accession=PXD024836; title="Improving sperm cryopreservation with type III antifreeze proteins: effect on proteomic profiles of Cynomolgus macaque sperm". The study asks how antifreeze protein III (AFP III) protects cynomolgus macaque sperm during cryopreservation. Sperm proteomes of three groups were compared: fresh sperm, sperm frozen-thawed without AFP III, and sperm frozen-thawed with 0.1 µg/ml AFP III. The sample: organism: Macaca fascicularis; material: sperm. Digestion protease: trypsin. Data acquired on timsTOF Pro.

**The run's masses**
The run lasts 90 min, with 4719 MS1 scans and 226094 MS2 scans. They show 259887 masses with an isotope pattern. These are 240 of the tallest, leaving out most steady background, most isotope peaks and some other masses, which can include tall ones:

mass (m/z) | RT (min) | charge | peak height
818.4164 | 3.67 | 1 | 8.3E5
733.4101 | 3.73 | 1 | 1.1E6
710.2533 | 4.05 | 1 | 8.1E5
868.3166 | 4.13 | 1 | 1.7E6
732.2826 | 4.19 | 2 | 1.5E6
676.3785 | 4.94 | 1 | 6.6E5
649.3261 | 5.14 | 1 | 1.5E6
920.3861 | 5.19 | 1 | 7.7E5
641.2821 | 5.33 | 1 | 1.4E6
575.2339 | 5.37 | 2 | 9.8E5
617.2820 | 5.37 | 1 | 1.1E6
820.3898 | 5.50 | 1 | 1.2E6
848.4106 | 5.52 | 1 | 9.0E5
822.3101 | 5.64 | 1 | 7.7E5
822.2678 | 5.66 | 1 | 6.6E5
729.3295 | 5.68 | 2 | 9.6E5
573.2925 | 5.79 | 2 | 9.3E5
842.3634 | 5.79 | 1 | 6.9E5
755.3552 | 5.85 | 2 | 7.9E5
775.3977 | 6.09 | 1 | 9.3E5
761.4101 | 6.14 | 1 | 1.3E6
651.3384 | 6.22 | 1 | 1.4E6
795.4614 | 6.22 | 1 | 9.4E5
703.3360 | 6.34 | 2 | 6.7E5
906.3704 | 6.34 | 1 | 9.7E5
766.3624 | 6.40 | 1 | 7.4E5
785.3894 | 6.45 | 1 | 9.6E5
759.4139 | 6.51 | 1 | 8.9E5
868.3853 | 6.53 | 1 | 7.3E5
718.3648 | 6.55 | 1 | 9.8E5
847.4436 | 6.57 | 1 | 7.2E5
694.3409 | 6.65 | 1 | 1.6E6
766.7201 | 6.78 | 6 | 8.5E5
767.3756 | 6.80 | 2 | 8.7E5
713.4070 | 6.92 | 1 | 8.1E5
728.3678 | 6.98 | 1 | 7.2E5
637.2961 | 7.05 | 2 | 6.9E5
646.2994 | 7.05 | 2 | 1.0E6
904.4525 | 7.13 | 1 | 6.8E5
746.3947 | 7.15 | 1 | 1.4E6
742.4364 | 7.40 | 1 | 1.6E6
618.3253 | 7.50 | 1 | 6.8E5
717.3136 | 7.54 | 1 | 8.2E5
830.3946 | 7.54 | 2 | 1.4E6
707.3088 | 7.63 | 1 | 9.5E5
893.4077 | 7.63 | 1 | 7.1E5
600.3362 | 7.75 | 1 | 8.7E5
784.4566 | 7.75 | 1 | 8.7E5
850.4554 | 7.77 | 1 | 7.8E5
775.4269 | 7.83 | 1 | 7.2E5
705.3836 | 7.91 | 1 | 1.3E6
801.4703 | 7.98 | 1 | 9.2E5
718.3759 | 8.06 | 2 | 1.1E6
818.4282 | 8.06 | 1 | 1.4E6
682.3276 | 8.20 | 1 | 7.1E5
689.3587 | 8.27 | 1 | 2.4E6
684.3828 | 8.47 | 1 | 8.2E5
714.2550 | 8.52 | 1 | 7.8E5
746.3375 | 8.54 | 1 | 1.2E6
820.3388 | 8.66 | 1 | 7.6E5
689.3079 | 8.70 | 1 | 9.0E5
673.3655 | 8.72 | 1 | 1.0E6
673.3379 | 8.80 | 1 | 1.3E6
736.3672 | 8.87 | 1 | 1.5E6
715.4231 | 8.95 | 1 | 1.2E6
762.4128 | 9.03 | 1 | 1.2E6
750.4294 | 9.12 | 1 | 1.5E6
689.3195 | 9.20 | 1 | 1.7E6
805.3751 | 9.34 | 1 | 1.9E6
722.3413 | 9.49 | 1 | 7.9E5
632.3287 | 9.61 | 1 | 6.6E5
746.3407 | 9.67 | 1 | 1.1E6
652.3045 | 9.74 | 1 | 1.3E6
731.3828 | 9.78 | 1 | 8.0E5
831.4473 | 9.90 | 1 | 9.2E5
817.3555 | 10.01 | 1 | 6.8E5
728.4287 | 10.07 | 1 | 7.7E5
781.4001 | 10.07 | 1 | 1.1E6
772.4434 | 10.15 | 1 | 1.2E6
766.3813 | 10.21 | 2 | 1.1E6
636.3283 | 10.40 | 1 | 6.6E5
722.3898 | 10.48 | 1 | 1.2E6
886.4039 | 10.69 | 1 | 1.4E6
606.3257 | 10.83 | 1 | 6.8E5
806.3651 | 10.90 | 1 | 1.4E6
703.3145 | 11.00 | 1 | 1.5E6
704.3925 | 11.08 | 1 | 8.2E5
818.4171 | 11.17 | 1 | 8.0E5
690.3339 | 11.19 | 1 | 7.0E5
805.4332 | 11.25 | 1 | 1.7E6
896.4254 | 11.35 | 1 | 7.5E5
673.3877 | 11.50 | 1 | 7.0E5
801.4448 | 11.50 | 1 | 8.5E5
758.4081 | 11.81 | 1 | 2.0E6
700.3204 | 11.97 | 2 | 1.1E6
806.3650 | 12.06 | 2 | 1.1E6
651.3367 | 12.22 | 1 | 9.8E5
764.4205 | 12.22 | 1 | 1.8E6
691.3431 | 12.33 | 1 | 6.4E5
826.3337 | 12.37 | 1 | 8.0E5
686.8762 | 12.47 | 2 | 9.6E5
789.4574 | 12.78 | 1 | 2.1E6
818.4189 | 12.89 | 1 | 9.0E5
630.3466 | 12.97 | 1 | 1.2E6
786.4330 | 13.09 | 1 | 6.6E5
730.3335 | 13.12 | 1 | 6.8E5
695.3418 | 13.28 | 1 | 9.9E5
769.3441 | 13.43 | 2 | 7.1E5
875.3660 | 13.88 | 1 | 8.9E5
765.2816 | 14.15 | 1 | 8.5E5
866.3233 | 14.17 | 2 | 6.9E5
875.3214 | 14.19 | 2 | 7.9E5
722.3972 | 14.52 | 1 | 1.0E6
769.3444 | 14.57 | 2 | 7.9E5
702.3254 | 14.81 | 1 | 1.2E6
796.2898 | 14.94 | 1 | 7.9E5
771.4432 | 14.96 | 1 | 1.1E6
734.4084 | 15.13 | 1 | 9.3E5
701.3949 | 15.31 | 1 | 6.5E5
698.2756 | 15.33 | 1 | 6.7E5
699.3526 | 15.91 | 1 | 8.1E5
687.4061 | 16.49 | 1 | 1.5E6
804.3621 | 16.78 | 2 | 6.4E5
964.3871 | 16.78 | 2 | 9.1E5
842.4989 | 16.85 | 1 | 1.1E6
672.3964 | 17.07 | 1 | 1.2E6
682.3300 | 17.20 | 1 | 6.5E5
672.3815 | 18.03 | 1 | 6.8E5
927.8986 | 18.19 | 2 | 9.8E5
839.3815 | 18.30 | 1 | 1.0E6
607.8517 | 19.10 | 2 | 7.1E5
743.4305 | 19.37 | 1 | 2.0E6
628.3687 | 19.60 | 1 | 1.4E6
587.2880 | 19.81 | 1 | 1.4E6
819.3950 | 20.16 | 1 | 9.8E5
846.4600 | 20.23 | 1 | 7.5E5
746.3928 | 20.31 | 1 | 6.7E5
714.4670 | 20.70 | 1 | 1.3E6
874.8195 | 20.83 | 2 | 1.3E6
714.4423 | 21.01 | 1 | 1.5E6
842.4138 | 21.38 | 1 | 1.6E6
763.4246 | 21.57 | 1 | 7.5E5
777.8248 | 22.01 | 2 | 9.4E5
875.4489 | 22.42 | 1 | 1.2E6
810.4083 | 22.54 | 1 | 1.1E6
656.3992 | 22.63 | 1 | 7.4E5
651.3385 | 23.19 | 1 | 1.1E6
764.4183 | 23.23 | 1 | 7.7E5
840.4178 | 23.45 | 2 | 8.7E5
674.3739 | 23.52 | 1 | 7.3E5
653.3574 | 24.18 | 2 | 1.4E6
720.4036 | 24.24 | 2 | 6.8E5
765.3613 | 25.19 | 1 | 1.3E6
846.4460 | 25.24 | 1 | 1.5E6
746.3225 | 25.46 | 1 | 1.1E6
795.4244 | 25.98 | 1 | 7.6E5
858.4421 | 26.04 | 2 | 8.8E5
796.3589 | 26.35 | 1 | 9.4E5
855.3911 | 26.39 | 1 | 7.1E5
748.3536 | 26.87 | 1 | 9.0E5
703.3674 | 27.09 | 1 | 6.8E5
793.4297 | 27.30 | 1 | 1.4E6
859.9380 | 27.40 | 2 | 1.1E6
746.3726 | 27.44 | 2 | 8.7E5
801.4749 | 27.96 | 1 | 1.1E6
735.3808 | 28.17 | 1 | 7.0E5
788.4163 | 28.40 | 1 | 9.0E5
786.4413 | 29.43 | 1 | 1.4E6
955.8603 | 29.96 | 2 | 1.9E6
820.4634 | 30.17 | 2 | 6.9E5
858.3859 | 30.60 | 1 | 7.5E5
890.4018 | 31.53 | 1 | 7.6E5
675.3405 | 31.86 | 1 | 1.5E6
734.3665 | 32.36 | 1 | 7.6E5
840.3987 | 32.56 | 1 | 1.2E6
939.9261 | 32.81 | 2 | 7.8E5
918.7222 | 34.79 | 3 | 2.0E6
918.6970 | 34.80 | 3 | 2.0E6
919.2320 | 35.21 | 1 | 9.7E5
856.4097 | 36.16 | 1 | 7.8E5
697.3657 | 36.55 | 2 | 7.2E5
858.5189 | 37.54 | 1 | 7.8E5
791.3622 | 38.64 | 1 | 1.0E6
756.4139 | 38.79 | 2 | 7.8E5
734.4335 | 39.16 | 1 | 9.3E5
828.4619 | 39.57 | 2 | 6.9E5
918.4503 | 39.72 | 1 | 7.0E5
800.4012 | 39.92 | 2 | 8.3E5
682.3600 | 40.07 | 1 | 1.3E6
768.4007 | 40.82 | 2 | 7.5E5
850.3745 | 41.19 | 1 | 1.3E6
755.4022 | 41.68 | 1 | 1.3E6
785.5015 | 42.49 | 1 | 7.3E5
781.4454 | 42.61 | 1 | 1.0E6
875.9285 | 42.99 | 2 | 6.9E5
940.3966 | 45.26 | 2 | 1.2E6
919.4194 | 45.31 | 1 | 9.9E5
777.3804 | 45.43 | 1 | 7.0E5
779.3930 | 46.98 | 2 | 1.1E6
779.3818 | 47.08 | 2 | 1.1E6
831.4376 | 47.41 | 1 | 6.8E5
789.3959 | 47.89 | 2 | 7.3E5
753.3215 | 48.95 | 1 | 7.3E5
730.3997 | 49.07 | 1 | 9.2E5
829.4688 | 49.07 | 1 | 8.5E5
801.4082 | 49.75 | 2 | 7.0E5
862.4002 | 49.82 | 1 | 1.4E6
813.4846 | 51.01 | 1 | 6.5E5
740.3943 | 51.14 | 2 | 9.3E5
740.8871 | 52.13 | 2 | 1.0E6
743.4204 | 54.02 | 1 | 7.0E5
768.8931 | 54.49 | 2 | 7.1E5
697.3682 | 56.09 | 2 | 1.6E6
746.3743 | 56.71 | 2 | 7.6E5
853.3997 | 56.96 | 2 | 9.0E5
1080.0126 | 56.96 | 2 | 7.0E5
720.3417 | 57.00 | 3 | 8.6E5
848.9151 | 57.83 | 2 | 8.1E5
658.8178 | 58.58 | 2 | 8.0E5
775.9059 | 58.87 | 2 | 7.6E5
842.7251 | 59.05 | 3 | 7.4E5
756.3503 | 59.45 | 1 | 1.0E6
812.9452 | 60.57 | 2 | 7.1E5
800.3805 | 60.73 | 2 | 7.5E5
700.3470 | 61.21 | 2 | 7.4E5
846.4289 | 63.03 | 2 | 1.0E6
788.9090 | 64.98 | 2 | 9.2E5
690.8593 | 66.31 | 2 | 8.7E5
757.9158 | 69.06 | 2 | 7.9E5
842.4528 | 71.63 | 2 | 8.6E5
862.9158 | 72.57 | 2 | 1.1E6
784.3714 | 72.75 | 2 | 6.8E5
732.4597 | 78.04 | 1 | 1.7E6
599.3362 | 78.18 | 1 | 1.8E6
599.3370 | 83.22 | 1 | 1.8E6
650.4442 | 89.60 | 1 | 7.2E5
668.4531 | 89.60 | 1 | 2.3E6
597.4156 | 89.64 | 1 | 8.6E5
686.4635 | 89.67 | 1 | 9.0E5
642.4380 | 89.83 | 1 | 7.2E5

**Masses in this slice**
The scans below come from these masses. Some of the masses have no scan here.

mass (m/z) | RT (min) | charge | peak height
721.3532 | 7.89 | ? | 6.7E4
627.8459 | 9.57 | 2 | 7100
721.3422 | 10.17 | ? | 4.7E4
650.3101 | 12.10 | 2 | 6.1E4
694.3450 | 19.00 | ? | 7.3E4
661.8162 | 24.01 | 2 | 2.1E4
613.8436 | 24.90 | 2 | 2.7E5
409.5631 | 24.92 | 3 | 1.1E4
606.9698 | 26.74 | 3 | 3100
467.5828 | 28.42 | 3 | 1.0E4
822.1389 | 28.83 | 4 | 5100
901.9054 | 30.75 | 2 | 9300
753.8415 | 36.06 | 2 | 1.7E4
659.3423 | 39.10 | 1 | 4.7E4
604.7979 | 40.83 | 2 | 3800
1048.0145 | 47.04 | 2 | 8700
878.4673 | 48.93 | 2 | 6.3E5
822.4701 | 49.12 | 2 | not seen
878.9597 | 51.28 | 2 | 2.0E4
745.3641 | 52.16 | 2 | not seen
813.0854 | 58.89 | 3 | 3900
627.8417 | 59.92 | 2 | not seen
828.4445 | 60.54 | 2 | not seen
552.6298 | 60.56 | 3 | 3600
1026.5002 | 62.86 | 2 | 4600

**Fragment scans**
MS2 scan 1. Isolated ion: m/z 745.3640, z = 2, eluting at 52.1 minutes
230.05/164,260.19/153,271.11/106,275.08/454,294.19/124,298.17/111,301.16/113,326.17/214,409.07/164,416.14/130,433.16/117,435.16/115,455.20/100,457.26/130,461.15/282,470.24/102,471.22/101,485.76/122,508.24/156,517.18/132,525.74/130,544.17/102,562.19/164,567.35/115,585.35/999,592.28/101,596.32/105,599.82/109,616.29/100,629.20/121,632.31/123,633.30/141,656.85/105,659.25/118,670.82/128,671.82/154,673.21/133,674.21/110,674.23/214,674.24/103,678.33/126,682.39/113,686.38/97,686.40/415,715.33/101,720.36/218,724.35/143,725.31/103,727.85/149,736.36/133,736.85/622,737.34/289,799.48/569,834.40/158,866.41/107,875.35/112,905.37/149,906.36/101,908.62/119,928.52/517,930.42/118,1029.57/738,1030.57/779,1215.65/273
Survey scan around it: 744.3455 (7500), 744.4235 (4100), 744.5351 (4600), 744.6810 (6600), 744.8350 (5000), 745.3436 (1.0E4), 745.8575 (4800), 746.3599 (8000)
Call: C(+57.02)NWTELTPEVLK
Posterior probability: 99%
Fragment assignments: y_2 (260.19); y_5 (585.35); y_6 (686.40); y_7 (799.48); y_8 (928.52); y_9 (1029.57); y_10 (1215.65); b_2 (275.08); b_3 (461.15); b_7 (905.37); y_5-H2O (567.35); b_5-NH3 (674.21); a_3 (433.16); precursor-H2O²⁺ (736.36); precursor-NH3²⁺ (736.85); internal-PEV (326.17); y_9 isotope (1030.57)

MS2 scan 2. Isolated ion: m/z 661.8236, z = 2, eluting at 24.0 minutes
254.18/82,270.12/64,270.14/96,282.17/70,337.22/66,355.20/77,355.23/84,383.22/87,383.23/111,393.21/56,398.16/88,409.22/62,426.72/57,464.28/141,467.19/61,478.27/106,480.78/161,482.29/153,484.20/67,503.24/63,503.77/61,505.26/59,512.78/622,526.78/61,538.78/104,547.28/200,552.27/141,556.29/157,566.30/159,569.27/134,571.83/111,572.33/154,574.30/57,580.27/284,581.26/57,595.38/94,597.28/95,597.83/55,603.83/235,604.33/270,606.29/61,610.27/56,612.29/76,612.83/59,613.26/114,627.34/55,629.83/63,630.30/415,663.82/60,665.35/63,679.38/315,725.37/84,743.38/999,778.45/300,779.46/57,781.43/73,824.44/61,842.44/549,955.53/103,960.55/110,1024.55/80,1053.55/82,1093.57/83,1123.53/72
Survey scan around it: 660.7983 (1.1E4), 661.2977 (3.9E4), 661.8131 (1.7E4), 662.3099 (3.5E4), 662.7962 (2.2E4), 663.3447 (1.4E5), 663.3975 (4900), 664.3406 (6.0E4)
Call: LSS(+79.97)LVIQM(+15.99)AHK
Posterior probability: 90%
Also possible: LS(+79.97)SLVIQM(+15.99)AHK, 10%
Localization is not certain.
Fragment assignments for the first candidate: y_3 (355.20); y_5 (630.30); y_6 (743.38); y_7 (842.44); y_8 (955.53); y_8²⁺ (478.27); b_5 (580.27); y_5-CH4SO (566.30); y_5-NH3 (613.26); y_6-CH4SO (679.38); y_7-CH4SO (778.45); y_9-H3PO4 (1024.55); y_9-H3PO4²⁺ (512.78); y_10-H3PO4²⁺ (556.29); b_3-H3PO4 (270.14); b_4-H3PO4 (383.22); b_5-H3PO4 (482.29); b_6-H3PO4 (595.38); a_5 (552.27); precursor-H3PO4²⁺ (612.83); internal-SS(+79.97)LV (467.19)

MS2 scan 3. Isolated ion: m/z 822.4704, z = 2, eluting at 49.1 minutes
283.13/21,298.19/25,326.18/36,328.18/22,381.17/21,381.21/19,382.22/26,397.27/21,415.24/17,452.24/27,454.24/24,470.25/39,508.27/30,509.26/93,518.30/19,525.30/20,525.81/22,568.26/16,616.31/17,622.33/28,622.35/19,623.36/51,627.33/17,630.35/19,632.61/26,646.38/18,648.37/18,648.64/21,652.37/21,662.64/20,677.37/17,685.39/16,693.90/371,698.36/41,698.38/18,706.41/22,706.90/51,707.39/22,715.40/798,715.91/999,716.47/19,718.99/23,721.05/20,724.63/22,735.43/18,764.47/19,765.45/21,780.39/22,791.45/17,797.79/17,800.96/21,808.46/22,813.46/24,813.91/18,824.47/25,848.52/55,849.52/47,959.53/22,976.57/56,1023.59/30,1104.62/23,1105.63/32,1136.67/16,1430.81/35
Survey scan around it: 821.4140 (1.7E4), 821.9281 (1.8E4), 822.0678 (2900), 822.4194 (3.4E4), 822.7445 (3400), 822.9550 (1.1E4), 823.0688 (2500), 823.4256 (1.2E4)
Call: TIPGK(+43.01)QQLLIGAYAK
Posterior probability: 85%
Also possible: something unlisted, 15%
Fragment assignments: y_3 (381.21); y_4 (452.24); y_5 (509.26); y_6 (622.35); y_7 (735.43); y_8 (848.52); y_9 (976.57); y_10 (1104.62); y_13²⁺ (715.40); y_9-NH3 (959.53); y_13-NH3²⁺ (706.90); b_12-H2O²⁺ (623.36); precursor-H2O²⁺ (813.46); internal-PGK(+43.01) (326.18); internal-LLIG (397.27); y_13²⁺ isotope (715.91)

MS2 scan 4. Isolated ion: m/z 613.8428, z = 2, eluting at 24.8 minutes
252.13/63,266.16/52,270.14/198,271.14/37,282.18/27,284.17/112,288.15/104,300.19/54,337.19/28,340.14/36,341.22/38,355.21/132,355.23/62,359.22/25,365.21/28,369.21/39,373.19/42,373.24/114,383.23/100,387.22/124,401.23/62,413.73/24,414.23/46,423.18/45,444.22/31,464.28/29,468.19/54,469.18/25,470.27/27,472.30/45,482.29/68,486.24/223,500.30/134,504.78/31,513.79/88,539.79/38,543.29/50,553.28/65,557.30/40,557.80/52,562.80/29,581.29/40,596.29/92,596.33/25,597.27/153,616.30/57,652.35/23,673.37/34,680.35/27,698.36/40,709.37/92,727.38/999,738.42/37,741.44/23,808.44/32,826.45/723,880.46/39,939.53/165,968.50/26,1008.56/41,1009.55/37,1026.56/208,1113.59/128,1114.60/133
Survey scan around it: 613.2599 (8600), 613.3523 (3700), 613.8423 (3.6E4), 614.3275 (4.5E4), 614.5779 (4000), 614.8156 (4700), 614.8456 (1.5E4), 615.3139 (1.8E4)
Call: LSSLVIQMAHK
Posterior probability: 99%
Fragment assignments: y_2 (284.17); y_3 (355.21); y_4 (486.24); y_6 (727.38); y_7 (826.45); y_7²⁺ (413.73); y_8 (939.53); y_8²⁺ (470.27); y_9 (1026.56); y_9²⁺ (513.79); y_10 (1113.59); y_10²⁺ (557.30); b_3 (288.15); b_4 (401.23); b_5 (500.30); b_7 (741.44); y_2-H2O (266.16); y_3-H2O (337.19); y_5-NH3 (597.27); y_9-H2O (1008.56); y_9-H2O²⁺ (504.78); b_3-H2O (270.14); b_4-H2O (383.23); b_5-H2O (482.29); a_4 (373.24); a_5 (472.30); internal-SLV-H2O (282.18); internal-SLV (300.19); internal-MAH (340.14); internal-SSLV (387.22); internal-IQMA (444.22); internal-QMAH (468.19); y_10²⁺ isotope (557.80); y_10 isotope (1114.60)

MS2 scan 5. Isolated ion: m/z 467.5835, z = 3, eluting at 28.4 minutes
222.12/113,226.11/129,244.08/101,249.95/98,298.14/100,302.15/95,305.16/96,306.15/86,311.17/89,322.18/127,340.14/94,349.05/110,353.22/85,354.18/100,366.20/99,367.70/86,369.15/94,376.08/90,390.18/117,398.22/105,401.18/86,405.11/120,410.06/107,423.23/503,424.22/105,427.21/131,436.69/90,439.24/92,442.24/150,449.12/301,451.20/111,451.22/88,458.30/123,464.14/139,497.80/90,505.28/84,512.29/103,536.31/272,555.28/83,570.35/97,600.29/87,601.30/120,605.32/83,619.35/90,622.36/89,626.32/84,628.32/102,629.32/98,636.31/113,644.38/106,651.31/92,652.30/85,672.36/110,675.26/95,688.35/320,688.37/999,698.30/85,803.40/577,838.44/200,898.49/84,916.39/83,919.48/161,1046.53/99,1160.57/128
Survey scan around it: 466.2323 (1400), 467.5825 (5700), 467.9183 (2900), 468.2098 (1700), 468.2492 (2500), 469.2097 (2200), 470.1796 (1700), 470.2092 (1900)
Call: GQGSIISAQVSPTR
Posterior probability: 20%
Also possible: GERAAGVASARAAGR isolated at M+1, 15%; something unlisted, 65%
The evidence is split between these peptides.
Fragment assignments for the first candidate: y_8²⁺ (423.23); y_10²⁺ (536.31); y_13²⁺ (672.36); y_4-H2O (442.24); y_4-NH3²⁺ (222.12); b_7-NH3 (626.32)

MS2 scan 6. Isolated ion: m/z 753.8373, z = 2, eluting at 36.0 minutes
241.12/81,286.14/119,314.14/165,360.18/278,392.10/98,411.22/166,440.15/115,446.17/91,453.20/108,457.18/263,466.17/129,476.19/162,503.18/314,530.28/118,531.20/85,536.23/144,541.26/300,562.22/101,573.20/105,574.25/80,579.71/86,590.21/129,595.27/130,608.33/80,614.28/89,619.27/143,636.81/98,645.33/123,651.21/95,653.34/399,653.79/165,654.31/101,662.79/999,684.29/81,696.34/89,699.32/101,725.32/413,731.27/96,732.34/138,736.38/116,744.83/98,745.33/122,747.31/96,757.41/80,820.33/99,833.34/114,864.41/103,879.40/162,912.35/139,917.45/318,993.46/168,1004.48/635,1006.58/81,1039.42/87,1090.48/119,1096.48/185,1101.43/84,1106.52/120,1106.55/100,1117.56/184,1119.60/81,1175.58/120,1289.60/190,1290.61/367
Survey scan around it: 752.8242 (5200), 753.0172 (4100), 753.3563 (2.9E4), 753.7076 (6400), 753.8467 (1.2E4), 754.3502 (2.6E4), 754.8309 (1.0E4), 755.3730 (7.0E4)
Call: GC(+57.02)N(+0.98)GLSYTLEYTK
Posterior probability: 90%
Fragment assignments: y_3 (411.22); y_5 (653.34); y_7 (917.45); y_8 (1004.48); y_9 (1117.56); y_11 (1289.60); y_12²⁺ (725.32); b_5 (503.18); b_6 (590.21); y_6-H2O (736.38); y_11-NH3²⁺ (636.81); a_6 (562.22); precursor-H2O²⁺ (744.83); precursor-NH3²⁺ (745.33); internal-N(+0.98)GL (286.14); internal-C(+57.02)N(+0.98)GL (446.17)

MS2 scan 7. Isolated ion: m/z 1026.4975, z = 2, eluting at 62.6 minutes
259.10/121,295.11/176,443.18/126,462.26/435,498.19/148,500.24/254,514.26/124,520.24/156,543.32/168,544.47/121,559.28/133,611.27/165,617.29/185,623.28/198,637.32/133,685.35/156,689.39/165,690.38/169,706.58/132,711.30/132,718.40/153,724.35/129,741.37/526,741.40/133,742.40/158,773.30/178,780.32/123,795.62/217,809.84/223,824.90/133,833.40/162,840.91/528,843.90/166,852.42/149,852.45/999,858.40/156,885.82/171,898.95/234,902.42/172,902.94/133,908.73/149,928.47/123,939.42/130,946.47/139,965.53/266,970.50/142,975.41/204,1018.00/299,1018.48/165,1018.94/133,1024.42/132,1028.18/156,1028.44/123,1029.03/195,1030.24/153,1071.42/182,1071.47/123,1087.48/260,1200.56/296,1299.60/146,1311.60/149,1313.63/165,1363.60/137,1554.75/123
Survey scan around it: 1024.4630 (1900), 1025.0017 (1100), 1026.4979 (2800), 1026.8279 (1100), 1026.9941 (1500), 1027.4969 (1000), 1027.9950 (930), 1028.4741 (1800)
Call: NSGIQQLC(+57.02)DALYLNSSLR
Posterior probability: 90%
Fragment assignments: y_4 (462.26); y_6 (689.39); y_7 (852.45); y_8 (965.53); y_14²⁺ (840.91); b_3 (259.10); b_5 (500.24); b_7 (741.37); b_10 (1087.48); b_11 (1200.56); b_12 (1363.60); y_5-NH3 (559.28); b_6-NH3 (611.27); b_7-NH3 (724.35); precursor-NH3²⁺ (1018.00)

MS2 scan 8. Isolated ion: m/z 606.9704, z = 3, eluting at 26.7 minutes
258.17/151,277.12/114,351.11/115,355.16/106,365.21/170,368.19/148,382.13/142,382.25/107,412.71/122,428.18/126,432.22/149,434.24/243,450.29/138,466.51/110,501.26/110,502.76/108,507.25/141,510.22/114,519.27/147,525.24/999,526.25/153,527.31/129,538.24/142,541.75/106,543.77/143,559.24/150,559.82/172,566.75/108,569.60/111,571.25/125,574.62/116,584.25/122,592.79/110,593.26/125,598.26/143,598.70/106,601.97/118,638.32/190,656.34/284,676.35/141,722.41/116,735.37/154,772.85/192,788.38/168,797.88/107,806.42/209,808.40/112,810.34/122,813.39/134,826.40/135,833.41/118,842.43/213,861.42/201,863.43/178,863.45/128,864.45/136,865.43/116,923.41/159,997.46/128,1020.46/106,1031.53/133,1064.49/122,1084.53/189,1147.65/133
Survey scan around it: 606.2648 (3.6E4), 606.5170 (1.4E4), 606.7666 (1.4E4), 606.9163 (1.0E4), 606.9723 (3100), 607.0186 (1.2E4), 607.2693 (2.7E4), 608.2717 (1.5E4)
Call: PPGLC(+57.02)PLAGNSVHEDKK
Posterior probability: 99%
Fragment assignments: y_4 (519.27); y_5 (656.34); y_7 (842.43); y_9²⁺ (507.25); y_10 (1084.53); y_16²⁺ (861.42); y_16³⁺ (574.62); b_4 (365.21); b_5 (525.24); b_7 (735.37); b_8 (806.42); b_9 (863.45); b_11 (1064.49); b_15²⁺ (772.85); y_2-NH3 (258.17); y_4-H2O (501.26); y_5-H2O (638.32); y_7-H2O²⁺ (412.71); internal-HED (382.13); internal-HEDK (510.22); b_9 isotope (864.45)

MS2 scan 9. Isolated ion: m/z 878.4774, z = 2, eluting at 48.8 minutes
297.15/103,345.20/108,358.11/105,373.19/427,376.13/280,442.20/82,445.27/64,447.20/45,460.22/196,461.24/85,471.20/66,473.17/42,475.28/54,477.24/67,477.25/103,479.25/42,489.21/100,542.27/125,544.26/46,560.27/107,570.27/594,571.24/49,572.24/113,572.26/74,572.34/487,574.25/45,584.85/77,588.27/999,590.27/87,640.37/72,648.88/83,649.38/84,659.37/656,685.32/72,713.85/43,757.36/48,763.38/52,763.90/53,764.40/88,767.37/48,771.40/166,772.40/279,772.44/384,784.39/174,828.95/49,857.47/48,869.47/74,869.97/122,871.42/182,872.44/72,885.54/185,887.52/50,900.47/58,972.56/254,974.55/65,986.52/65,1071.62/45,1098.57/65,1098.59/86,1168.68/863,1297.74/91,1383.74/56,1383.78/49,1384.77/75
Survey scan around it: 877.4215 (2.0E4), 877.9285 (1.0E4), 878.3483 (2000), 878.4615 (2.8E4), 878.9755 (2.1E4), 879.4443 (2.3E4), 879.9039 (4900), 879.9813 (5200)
Call: VLC(+57.02)SQPVSILSPNTLK
Posterior probability: 99%
Fragment assignments: y_4 (475.28); y_5 (572.34); y_6 (659.37); y_7 (772.44); y_8 (885.54); y_9 (972.56); y_10 (1071.62); y_11 (1168.68); y_11²⁺ (584.85); y_12²⁺ (648.88); y_13 (1383.78); y_14²⁺ (772.40); y_15²⁺ (828.95); b_3 (373.19); b_4 (460.22); b_5 (588.27); b_6 (685.32); b_7 (784.39); b_8 (871.42); y_12-NH3²⁺ (640.37); y_14-NH3²⁺ (763.90); b_4-H2O (442.20); b_5-H2O (570.27); b_7-NH3 (767.37); a_3 (345.20); precursor-H2O²⁺ (869.47); precursor-NH3²⁺ (869.97); internal-C(+57.02)SQ-H2O (358.11); internal-C(+57.02)SQ (376.13); internal-LC(+57.02)SQ (489.21); y_12²⁺ isotope (649.38); y_14-NH3²⁺ isotope (764.40); y_13 isotope (1384.77)

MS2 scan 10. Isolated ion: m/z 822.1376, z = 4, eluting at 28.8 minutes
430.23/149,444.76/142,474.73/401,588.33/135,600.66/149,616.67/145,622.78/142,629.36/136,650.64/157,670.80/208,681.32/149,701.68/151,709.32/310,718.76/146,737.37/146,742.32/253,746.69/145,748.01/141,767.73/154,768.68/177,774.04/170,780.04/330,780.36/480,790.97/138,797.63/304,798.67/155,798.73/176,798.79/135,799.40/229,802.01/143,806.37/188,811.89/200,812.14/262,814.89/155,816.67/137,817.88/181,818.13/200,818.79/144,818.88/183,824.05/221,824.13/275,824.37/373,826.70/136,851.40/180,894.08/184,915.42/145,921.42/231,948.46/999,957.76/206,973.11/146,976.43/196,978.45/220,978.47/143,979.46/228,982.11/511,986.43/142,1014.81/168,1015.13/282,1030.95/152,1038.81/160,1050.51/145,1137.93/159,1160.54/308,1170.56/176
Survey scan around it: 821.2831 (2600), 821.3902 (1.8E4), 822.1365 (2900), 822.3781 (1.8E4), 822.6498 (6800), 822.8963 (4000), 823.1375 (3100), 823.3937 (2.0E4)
Call: no peptide assigned

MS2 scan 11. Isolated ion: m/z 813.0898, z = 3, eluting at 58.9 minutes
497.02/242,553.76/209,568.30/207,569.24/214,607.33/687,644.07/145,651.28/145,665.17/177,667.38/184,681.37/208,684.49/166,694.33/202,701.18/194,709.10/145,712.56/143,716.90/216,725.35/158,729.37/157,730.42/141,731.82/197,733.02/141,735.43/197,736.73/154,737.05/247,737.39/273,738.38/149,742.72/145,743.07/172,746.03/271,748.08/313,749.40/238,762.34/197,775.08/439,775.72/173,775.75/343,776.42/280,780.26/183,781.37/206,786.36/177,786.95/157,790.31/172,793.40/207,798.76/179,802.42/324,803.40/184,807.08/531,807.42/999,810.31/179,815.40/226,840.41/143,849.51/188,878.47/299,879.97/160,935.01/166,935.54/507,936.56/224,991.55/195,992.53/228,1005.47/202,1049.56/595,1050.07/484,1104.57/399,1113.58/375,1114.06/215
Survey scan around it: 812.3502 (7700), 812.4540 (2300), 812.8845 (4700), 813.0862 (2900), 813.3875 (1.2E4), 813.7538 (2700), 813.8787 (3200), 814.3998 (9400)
Call: NPEDLIWHTPEGISIKPLYSK
Posterior probability: 90%
Fragment assignments: y_6 (735.43); y_8 (935.54); y_13²⁺ (716.90); y_15²⁺ (878.47); y_16²⁺ (935.01); y_17²⁺ (991.55); y_19²⁺ (1113.58); y_19³⁺ (742.72); y_20³⁺ (775.08); b_8 (1005.47); y_14-H2O²⁺ (776.42); y_19-H2O²⁺ (1104.57); b_14-H2O²⁺ (786.36); precursor-H2O³⁺ (807.08); precursor-NH3³⁺ (807.42); internal-PEDLI (568.30)

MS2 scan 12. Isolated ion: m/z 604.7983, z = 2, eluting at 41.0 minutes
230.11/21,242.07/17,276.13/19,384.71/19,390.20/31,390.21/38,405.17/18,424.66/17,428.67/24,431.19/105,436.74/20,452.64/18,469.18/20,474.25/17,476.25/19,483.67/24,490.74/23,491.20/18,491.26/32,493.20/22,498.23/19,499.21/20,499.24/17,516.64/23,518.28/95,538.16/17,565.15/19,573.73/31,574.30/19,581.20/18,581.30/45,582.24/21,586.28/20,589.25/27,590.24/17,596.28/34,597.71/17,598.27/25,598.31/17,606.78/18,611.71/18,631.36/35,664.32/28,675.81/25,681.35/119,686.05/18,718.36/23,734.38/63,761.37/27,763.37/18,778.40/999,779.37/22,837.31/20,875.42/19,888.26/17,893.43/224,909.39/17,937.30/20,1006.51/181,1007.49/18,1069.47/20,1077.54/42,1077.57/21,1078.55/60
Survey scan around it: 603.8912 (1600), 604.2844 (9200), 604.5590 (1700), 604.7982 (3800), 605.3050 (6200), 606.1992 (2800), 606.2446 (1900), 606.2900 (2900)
Call: MALDPYTELR
Posterior probability: 99%
Fragment assignments: y_4 (518.28); y_5 (681.35); y_6 (778.40); y_7 (893.43); y_8 (1006.51); y_9 (1077.54); b_4 (431.19); y_5-NH3 (664.32); y_6-NH3 (761.37); y_7-H2O (875.42); precursor-NH3²⁺ (596.28)

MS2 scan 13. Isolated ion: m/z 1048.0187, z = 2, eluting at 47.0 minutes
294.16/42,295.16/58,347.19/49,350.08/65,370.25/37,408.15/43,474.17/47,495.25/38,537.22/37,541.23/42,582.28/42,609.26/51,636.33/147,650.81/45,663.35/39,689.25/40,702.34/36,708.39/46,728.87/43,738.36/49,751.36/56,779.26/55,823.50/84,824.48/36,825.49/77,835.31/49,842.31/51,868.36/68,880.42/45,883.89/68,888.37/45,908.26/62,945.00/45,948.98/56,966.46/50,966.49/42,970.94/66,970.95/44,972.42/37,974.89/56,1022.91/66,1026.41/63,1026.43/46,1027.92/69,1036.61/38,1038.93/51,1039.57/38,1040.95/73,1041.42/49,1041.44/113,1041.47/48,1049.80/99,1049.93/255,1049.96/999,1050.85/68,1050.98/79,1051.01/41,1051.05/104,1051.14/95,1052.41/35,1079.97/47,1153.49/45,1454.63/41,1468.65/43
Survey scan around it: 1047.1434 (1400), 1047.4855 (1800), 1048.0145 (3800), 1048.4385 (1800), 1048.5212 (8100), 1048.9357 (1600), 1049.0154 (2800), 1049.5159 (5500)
Call: FQYDTLC(+57.02)ESKPLAQGPLK
Posterior probability: 60%
Also possible: something unlisted, 40%
Fragment assignments: y_8 (823.50); b_17-NH3²⁺ (966.46)

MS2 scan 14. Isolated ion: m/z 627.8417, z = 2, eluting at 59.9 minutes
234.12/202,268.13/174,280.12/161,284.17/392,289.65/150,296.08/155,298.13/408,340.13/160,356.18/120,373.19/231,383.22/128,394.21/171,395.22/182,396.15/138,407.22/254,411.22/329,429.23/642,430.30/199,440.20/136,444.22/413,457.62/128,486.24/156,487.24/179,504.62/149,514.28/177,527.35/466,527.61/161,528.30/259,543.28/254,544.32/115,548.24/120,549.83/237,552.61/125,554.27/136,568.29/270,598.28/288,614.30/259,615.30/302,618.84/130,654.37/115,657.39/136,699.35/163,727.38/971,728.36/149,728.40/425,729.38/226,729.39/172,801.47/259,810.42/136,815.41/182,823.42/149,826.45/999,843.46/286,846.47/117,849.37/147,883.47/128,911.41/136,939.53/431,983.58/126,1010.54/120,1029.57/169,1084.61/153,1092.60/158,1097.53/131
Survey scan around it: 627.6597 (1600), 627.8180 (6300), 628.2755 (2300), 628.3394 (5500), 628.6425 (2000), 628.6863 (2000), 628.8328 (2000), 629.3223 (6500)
Relative to scan 4, this peptide measures about 28.00 Da heavier. Recurring here: scan 4's y_2, y_4, y_6, y_7 and y_8. Shifted by that mass: that scan's b_4 to 429.23, b_5 to 528.30.
Call: (+27.99)-LSSLVIQMAHK
Posterior probability: 90%
Fragment assignments: y_2 (284.17); y_4 (486.24); y_5 (614.30); y_6 (727.38); y_7 (826.45); y_8 (939.53); b_4 (429.23); b_5 (528.30); b_3-H2O (298.13); b_4-H2O (411.22); precursor-H2O²⁺ (618.84); internal-IQMA (444.22)

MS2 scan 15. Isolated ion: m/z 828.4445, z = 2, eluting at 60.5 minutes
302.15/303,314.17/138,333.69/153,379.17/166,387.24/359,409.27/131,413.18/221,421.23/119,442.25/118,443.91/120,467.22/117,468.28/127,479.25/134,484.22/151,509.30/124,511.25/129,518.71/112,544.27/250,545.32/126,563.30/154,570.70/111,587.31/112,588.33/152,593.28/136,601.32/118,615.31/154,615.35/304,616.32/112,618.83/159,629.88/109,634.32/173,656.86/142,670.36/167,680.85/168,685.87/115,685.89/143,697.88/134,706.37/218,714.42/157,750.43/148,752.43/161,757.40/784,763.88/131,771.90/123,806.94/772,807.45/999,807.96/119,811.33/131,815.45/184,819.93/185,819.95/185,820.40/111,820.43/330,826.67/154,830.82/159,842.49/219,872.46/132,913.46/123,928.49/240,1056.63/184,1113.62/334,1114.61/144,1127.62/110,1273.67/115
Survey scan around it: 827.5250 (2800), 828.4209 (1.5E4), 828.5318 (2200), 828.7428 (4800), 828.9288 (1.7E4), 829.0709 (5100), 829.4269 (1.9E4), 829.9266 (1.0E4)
Call: LMGLEALK(+43.01)SHIMAAK
Posterior probability: 90%
Fragment assignments: y_6 (670.36); y_7 (757.40); y_8 (928.49); y_13²⁺ (706.37); y_14²⁺ (771.90); b_3 (302.15); b_5 (544.27); b_6 (615.31); b_11²⁺ (618.83); y_13-NH3²⁺ (697.88); a_6 (587.31); precursor-NH3²⁺ (819.95); internal-LEA (314.17)

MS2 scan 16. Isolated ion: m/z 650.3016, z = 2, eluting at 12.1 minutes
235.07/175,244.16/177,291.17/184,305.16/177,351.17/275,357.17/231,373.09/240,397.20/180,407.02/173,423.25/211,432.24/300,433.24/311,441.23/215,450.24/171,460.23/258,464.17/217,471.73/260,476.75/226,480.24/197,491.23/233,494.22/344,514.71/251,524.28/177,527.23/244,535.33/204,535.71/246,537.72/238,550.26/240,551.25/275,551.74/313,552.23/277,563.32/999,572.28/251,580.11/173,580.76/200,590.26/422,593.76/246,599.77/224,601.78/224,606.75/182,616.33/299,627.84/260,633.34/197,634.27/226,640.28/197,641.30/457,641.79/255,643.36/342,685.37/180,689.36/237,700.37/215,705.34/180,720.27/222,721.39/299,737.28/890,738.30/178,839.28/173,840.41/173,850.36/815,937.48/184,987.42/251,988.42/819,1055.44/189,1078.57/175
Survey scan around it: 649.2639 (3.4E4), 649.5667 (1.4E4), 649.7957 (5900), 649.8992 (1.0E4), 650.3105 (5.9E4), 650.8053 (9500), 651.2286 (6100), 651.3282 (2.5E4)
Call: VVNHLSC(+57.02)DEAR
Posterior probability: 40%
Also possible: something unlisted, 60%
Fragment assignments: y_6 (737.28); y_7 (850.36); y_8 (987.42); y_8²⁺ (494.22); b_4 (450.24); b_5 (563.32); y_6-NH3 (720.27); b_4-H2O (432.24); a_5 (535.33); precursor-H2O²⁺ (641.30); precursor-NH3²⁺ (641.79); internal-VNH (351.17)

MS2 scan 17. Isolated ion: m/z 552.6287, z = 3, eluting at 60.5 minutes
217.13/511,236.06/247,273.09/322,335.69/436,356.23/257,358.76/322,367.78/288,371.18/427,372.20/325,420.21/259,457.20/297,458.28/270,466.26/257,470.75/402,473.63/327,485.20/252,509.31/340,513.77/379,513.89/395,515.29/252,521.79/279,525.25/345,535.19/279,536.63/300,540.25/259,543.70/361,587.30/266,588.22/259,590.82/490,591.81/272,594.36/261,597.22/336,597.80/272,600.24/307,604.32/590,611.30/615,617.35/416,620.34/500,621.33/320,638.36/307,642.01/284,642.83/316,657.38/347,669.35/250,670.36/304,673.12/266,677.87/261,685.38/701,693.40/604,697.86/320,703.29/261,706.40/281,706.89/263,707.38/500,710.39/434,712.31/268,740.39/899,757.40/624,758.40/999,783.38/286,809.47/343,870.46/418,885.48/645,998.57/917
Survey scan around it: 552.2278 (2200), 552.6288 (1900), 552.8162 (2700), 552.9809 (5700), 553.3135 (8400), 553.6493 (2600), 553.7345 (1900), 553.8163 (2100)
Call: unknown

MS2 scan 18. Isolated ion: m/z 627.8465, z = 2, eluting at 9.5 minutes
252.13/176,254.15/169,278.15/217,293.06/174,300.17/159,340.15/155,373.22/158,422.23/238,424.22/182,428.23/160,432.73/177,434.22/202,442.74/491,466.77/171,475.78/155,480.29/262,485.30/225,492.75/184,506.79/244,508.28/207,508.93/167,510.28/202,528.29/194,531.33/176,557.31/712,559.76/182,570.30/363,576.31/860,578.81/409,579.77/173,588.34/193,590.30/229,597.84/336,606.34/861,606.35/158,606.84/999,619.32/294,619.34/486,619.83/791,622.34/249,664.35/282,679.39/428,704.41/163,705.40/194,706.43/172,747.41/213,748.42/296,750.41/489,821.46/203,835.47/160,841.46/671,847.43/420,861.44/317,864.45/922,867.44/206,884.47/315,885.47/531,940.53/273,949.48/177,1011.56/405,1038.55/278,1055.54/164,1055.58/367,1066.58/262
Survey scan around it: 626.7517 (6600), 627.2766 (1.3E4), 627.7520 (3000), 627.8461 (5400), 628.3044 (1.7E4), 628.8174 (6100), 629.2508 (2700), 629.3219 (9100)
Call: VTAVHK(+43.01)ANIMK
Posterior probability: 70%
Also possible: (+43.01)-VTAVHKANIMK, 15%; something unlisted, 15%
Localization is not certain.
Fragment assignments for the first candidate: y_2 (278.15); y_5 (576.31); y_6 (747.41); y_7 (884.47); y_7²⁺ (442.74); b_5 (508.28); b_6 (679.39); b_7 (750.41); b_8 (864.45); b_8²⁺ (432.73); y_7-NH3 (867.44); y_7-NH3²⁺ (434.22); b_3-H2O (254.15); b_8-NH3 (847.43); b_8-NH3²⁺ (424.22); a_5 (480.29); precursor-NH3²⁺ (619.34)

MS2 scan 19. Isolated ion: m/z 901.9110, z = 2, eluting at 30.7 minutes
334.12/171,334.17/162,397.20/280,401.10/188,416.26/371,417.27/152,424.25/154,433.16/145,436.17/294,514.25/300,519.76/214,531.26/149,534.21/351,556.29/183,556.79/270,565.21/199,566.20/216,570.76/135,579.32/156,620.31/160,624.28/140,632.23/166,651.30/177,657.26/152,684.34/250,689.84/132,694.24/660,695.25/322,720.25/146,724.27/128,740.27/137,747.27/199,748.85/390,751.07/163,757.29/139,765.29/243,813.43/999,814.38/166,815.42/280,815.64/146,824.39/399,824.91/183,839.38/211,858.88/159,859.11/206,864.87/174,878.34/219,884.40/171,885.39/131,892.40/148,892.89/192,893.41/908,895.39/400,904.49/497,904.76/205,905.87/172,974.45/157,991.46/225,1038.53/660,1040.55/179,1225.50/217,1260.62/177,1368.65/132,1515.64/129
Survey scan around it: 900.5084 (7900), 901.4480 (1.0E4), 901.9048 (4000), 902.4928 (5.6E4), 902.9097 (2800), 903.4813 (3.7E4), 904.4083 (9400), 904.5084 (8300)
Call: C(+57.02)FQEEAPQPHYQLR
Posterior probability: 99%
Fragment assignments: y_3 (416.26); y_4 (579.32); y_6 (813.43); y_8 (1038.53); y_11²⁺ (684.34); b_3 (436.17); b_4 (565.21); b_5 (694.24); b_6 (765.29); b_12 (1515.64); b_6-H2O (747.27); precursor-NH3²⁺ (893.41)

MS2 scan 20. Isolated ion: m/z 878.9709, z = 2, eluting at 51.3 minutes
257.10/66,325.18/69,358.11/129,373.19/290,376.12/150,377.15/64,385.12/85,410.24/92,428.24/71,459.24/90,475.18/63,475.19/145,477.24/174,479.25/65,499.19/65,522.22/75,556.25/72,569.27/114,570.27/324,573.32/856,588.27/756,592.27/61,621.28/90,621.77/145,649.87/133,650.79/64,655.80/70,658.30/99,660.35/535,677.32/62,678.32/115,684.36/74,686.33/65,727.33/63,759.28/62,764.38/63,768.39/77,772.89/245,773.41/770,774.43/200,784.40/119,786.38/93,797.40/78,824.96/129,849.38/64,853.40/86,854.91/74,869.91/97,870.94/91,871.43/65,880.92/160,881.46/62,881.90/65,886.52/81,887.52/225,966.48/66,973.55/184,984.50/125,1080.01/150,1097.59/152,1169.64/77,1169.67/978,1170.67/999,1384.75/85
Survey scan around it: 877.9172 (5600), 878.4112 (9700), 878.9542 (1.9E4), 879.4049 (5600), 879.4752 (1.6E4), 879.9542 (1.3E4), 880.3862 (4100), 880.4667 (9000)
Relative to scan 9, the neutral mass is about 0.99 Da heavier. Recurring here: scan 9's b_3, b_5, b_7 and b_8. Shifted by that mass: that scan's y_5 to 573.32, y_6 to 660.35, y_8 to 886.52, y_9 to 973.55, y_11 to 1169.67.
Call: VLC(+57.02)SQPVSILSPN(+0.98)TLK
Posterior probability: 90%
Fragment assignments: y_5 (573.32); y_6 (660.35); y_8 (886.52); y_9 (973.55); y_11 (1169.67); y_13 (1384.75); y_14²⁺ (772.89); b_3 (373.19); b_5 (588.27); b_7 (784.40); b_8 (871.43); b_9 (984.50); b_10 (1097.59); y_4-NH3 (459.24); y_13-NH3²⁺ (684.36); y_14-NH3²⁺ (764.38); b_5-H2O (570.27); internal-C(+57.02)SQ (376.12); y_11 isotope (1170.67)

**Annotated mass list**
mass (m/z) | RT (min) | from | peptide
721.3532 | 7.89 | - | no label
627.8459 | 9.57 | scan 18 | VTAVHK(+43.01)ANIMK (site uncertain)
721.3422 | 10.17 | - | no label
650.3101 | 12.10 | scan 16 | VVNHLSC(+57.02)DEAR (only a guess)
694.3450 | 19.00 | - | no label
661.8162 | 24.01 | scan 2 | LSS(+79.97)LVIQM(+15.99)AHK (site uncertain)
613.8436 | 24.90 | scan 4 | LSSLVIQMAHK
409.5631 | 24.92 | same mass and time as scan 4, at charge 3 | LSSLVIQMAHK
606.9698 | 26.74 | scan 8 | PPGLC(+57.02)PLAGNSVHEDKK
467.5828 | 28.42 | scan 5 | GQGSIISAQVSPTR (only a guess)
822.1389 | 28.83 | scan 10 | no label
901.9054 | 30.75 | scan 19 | C(+57.02)FQEEAPQPHYQLR
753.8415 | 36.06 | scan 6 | GC(+57.02)N(+0.98)GLSYTLEYTK
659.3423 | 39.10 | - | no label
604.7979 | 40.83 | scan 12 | MALDPYTELR
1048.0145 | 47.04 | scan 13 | FQYDTLC(+57.02)ESKPLAQGPLK (uncertain)
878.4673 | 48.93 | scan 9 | VLC(+57.02)SQPVSILSPNTLK
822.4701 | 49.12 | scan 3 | TIPGK(+43.01)QQLLIGAYAK
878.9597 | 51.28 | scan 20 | VLC(+57.02)SQPVSILSPN(+0.98)TLK
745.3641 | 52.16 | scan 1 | C(+57.02)NWTELTPEVLK
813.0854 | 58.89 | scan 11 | NPEDLIWHTPEGISIKPLYSK
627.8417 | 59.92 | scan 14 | (+27.99)-LSSLVIQMAHK
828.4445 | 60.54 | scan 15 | LMGLEALK(+43.01)SHIMAAK
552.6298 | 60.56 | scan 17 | no label
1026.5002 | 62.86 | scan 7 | NSGIQQLC(+57.02)DALYLNSSLR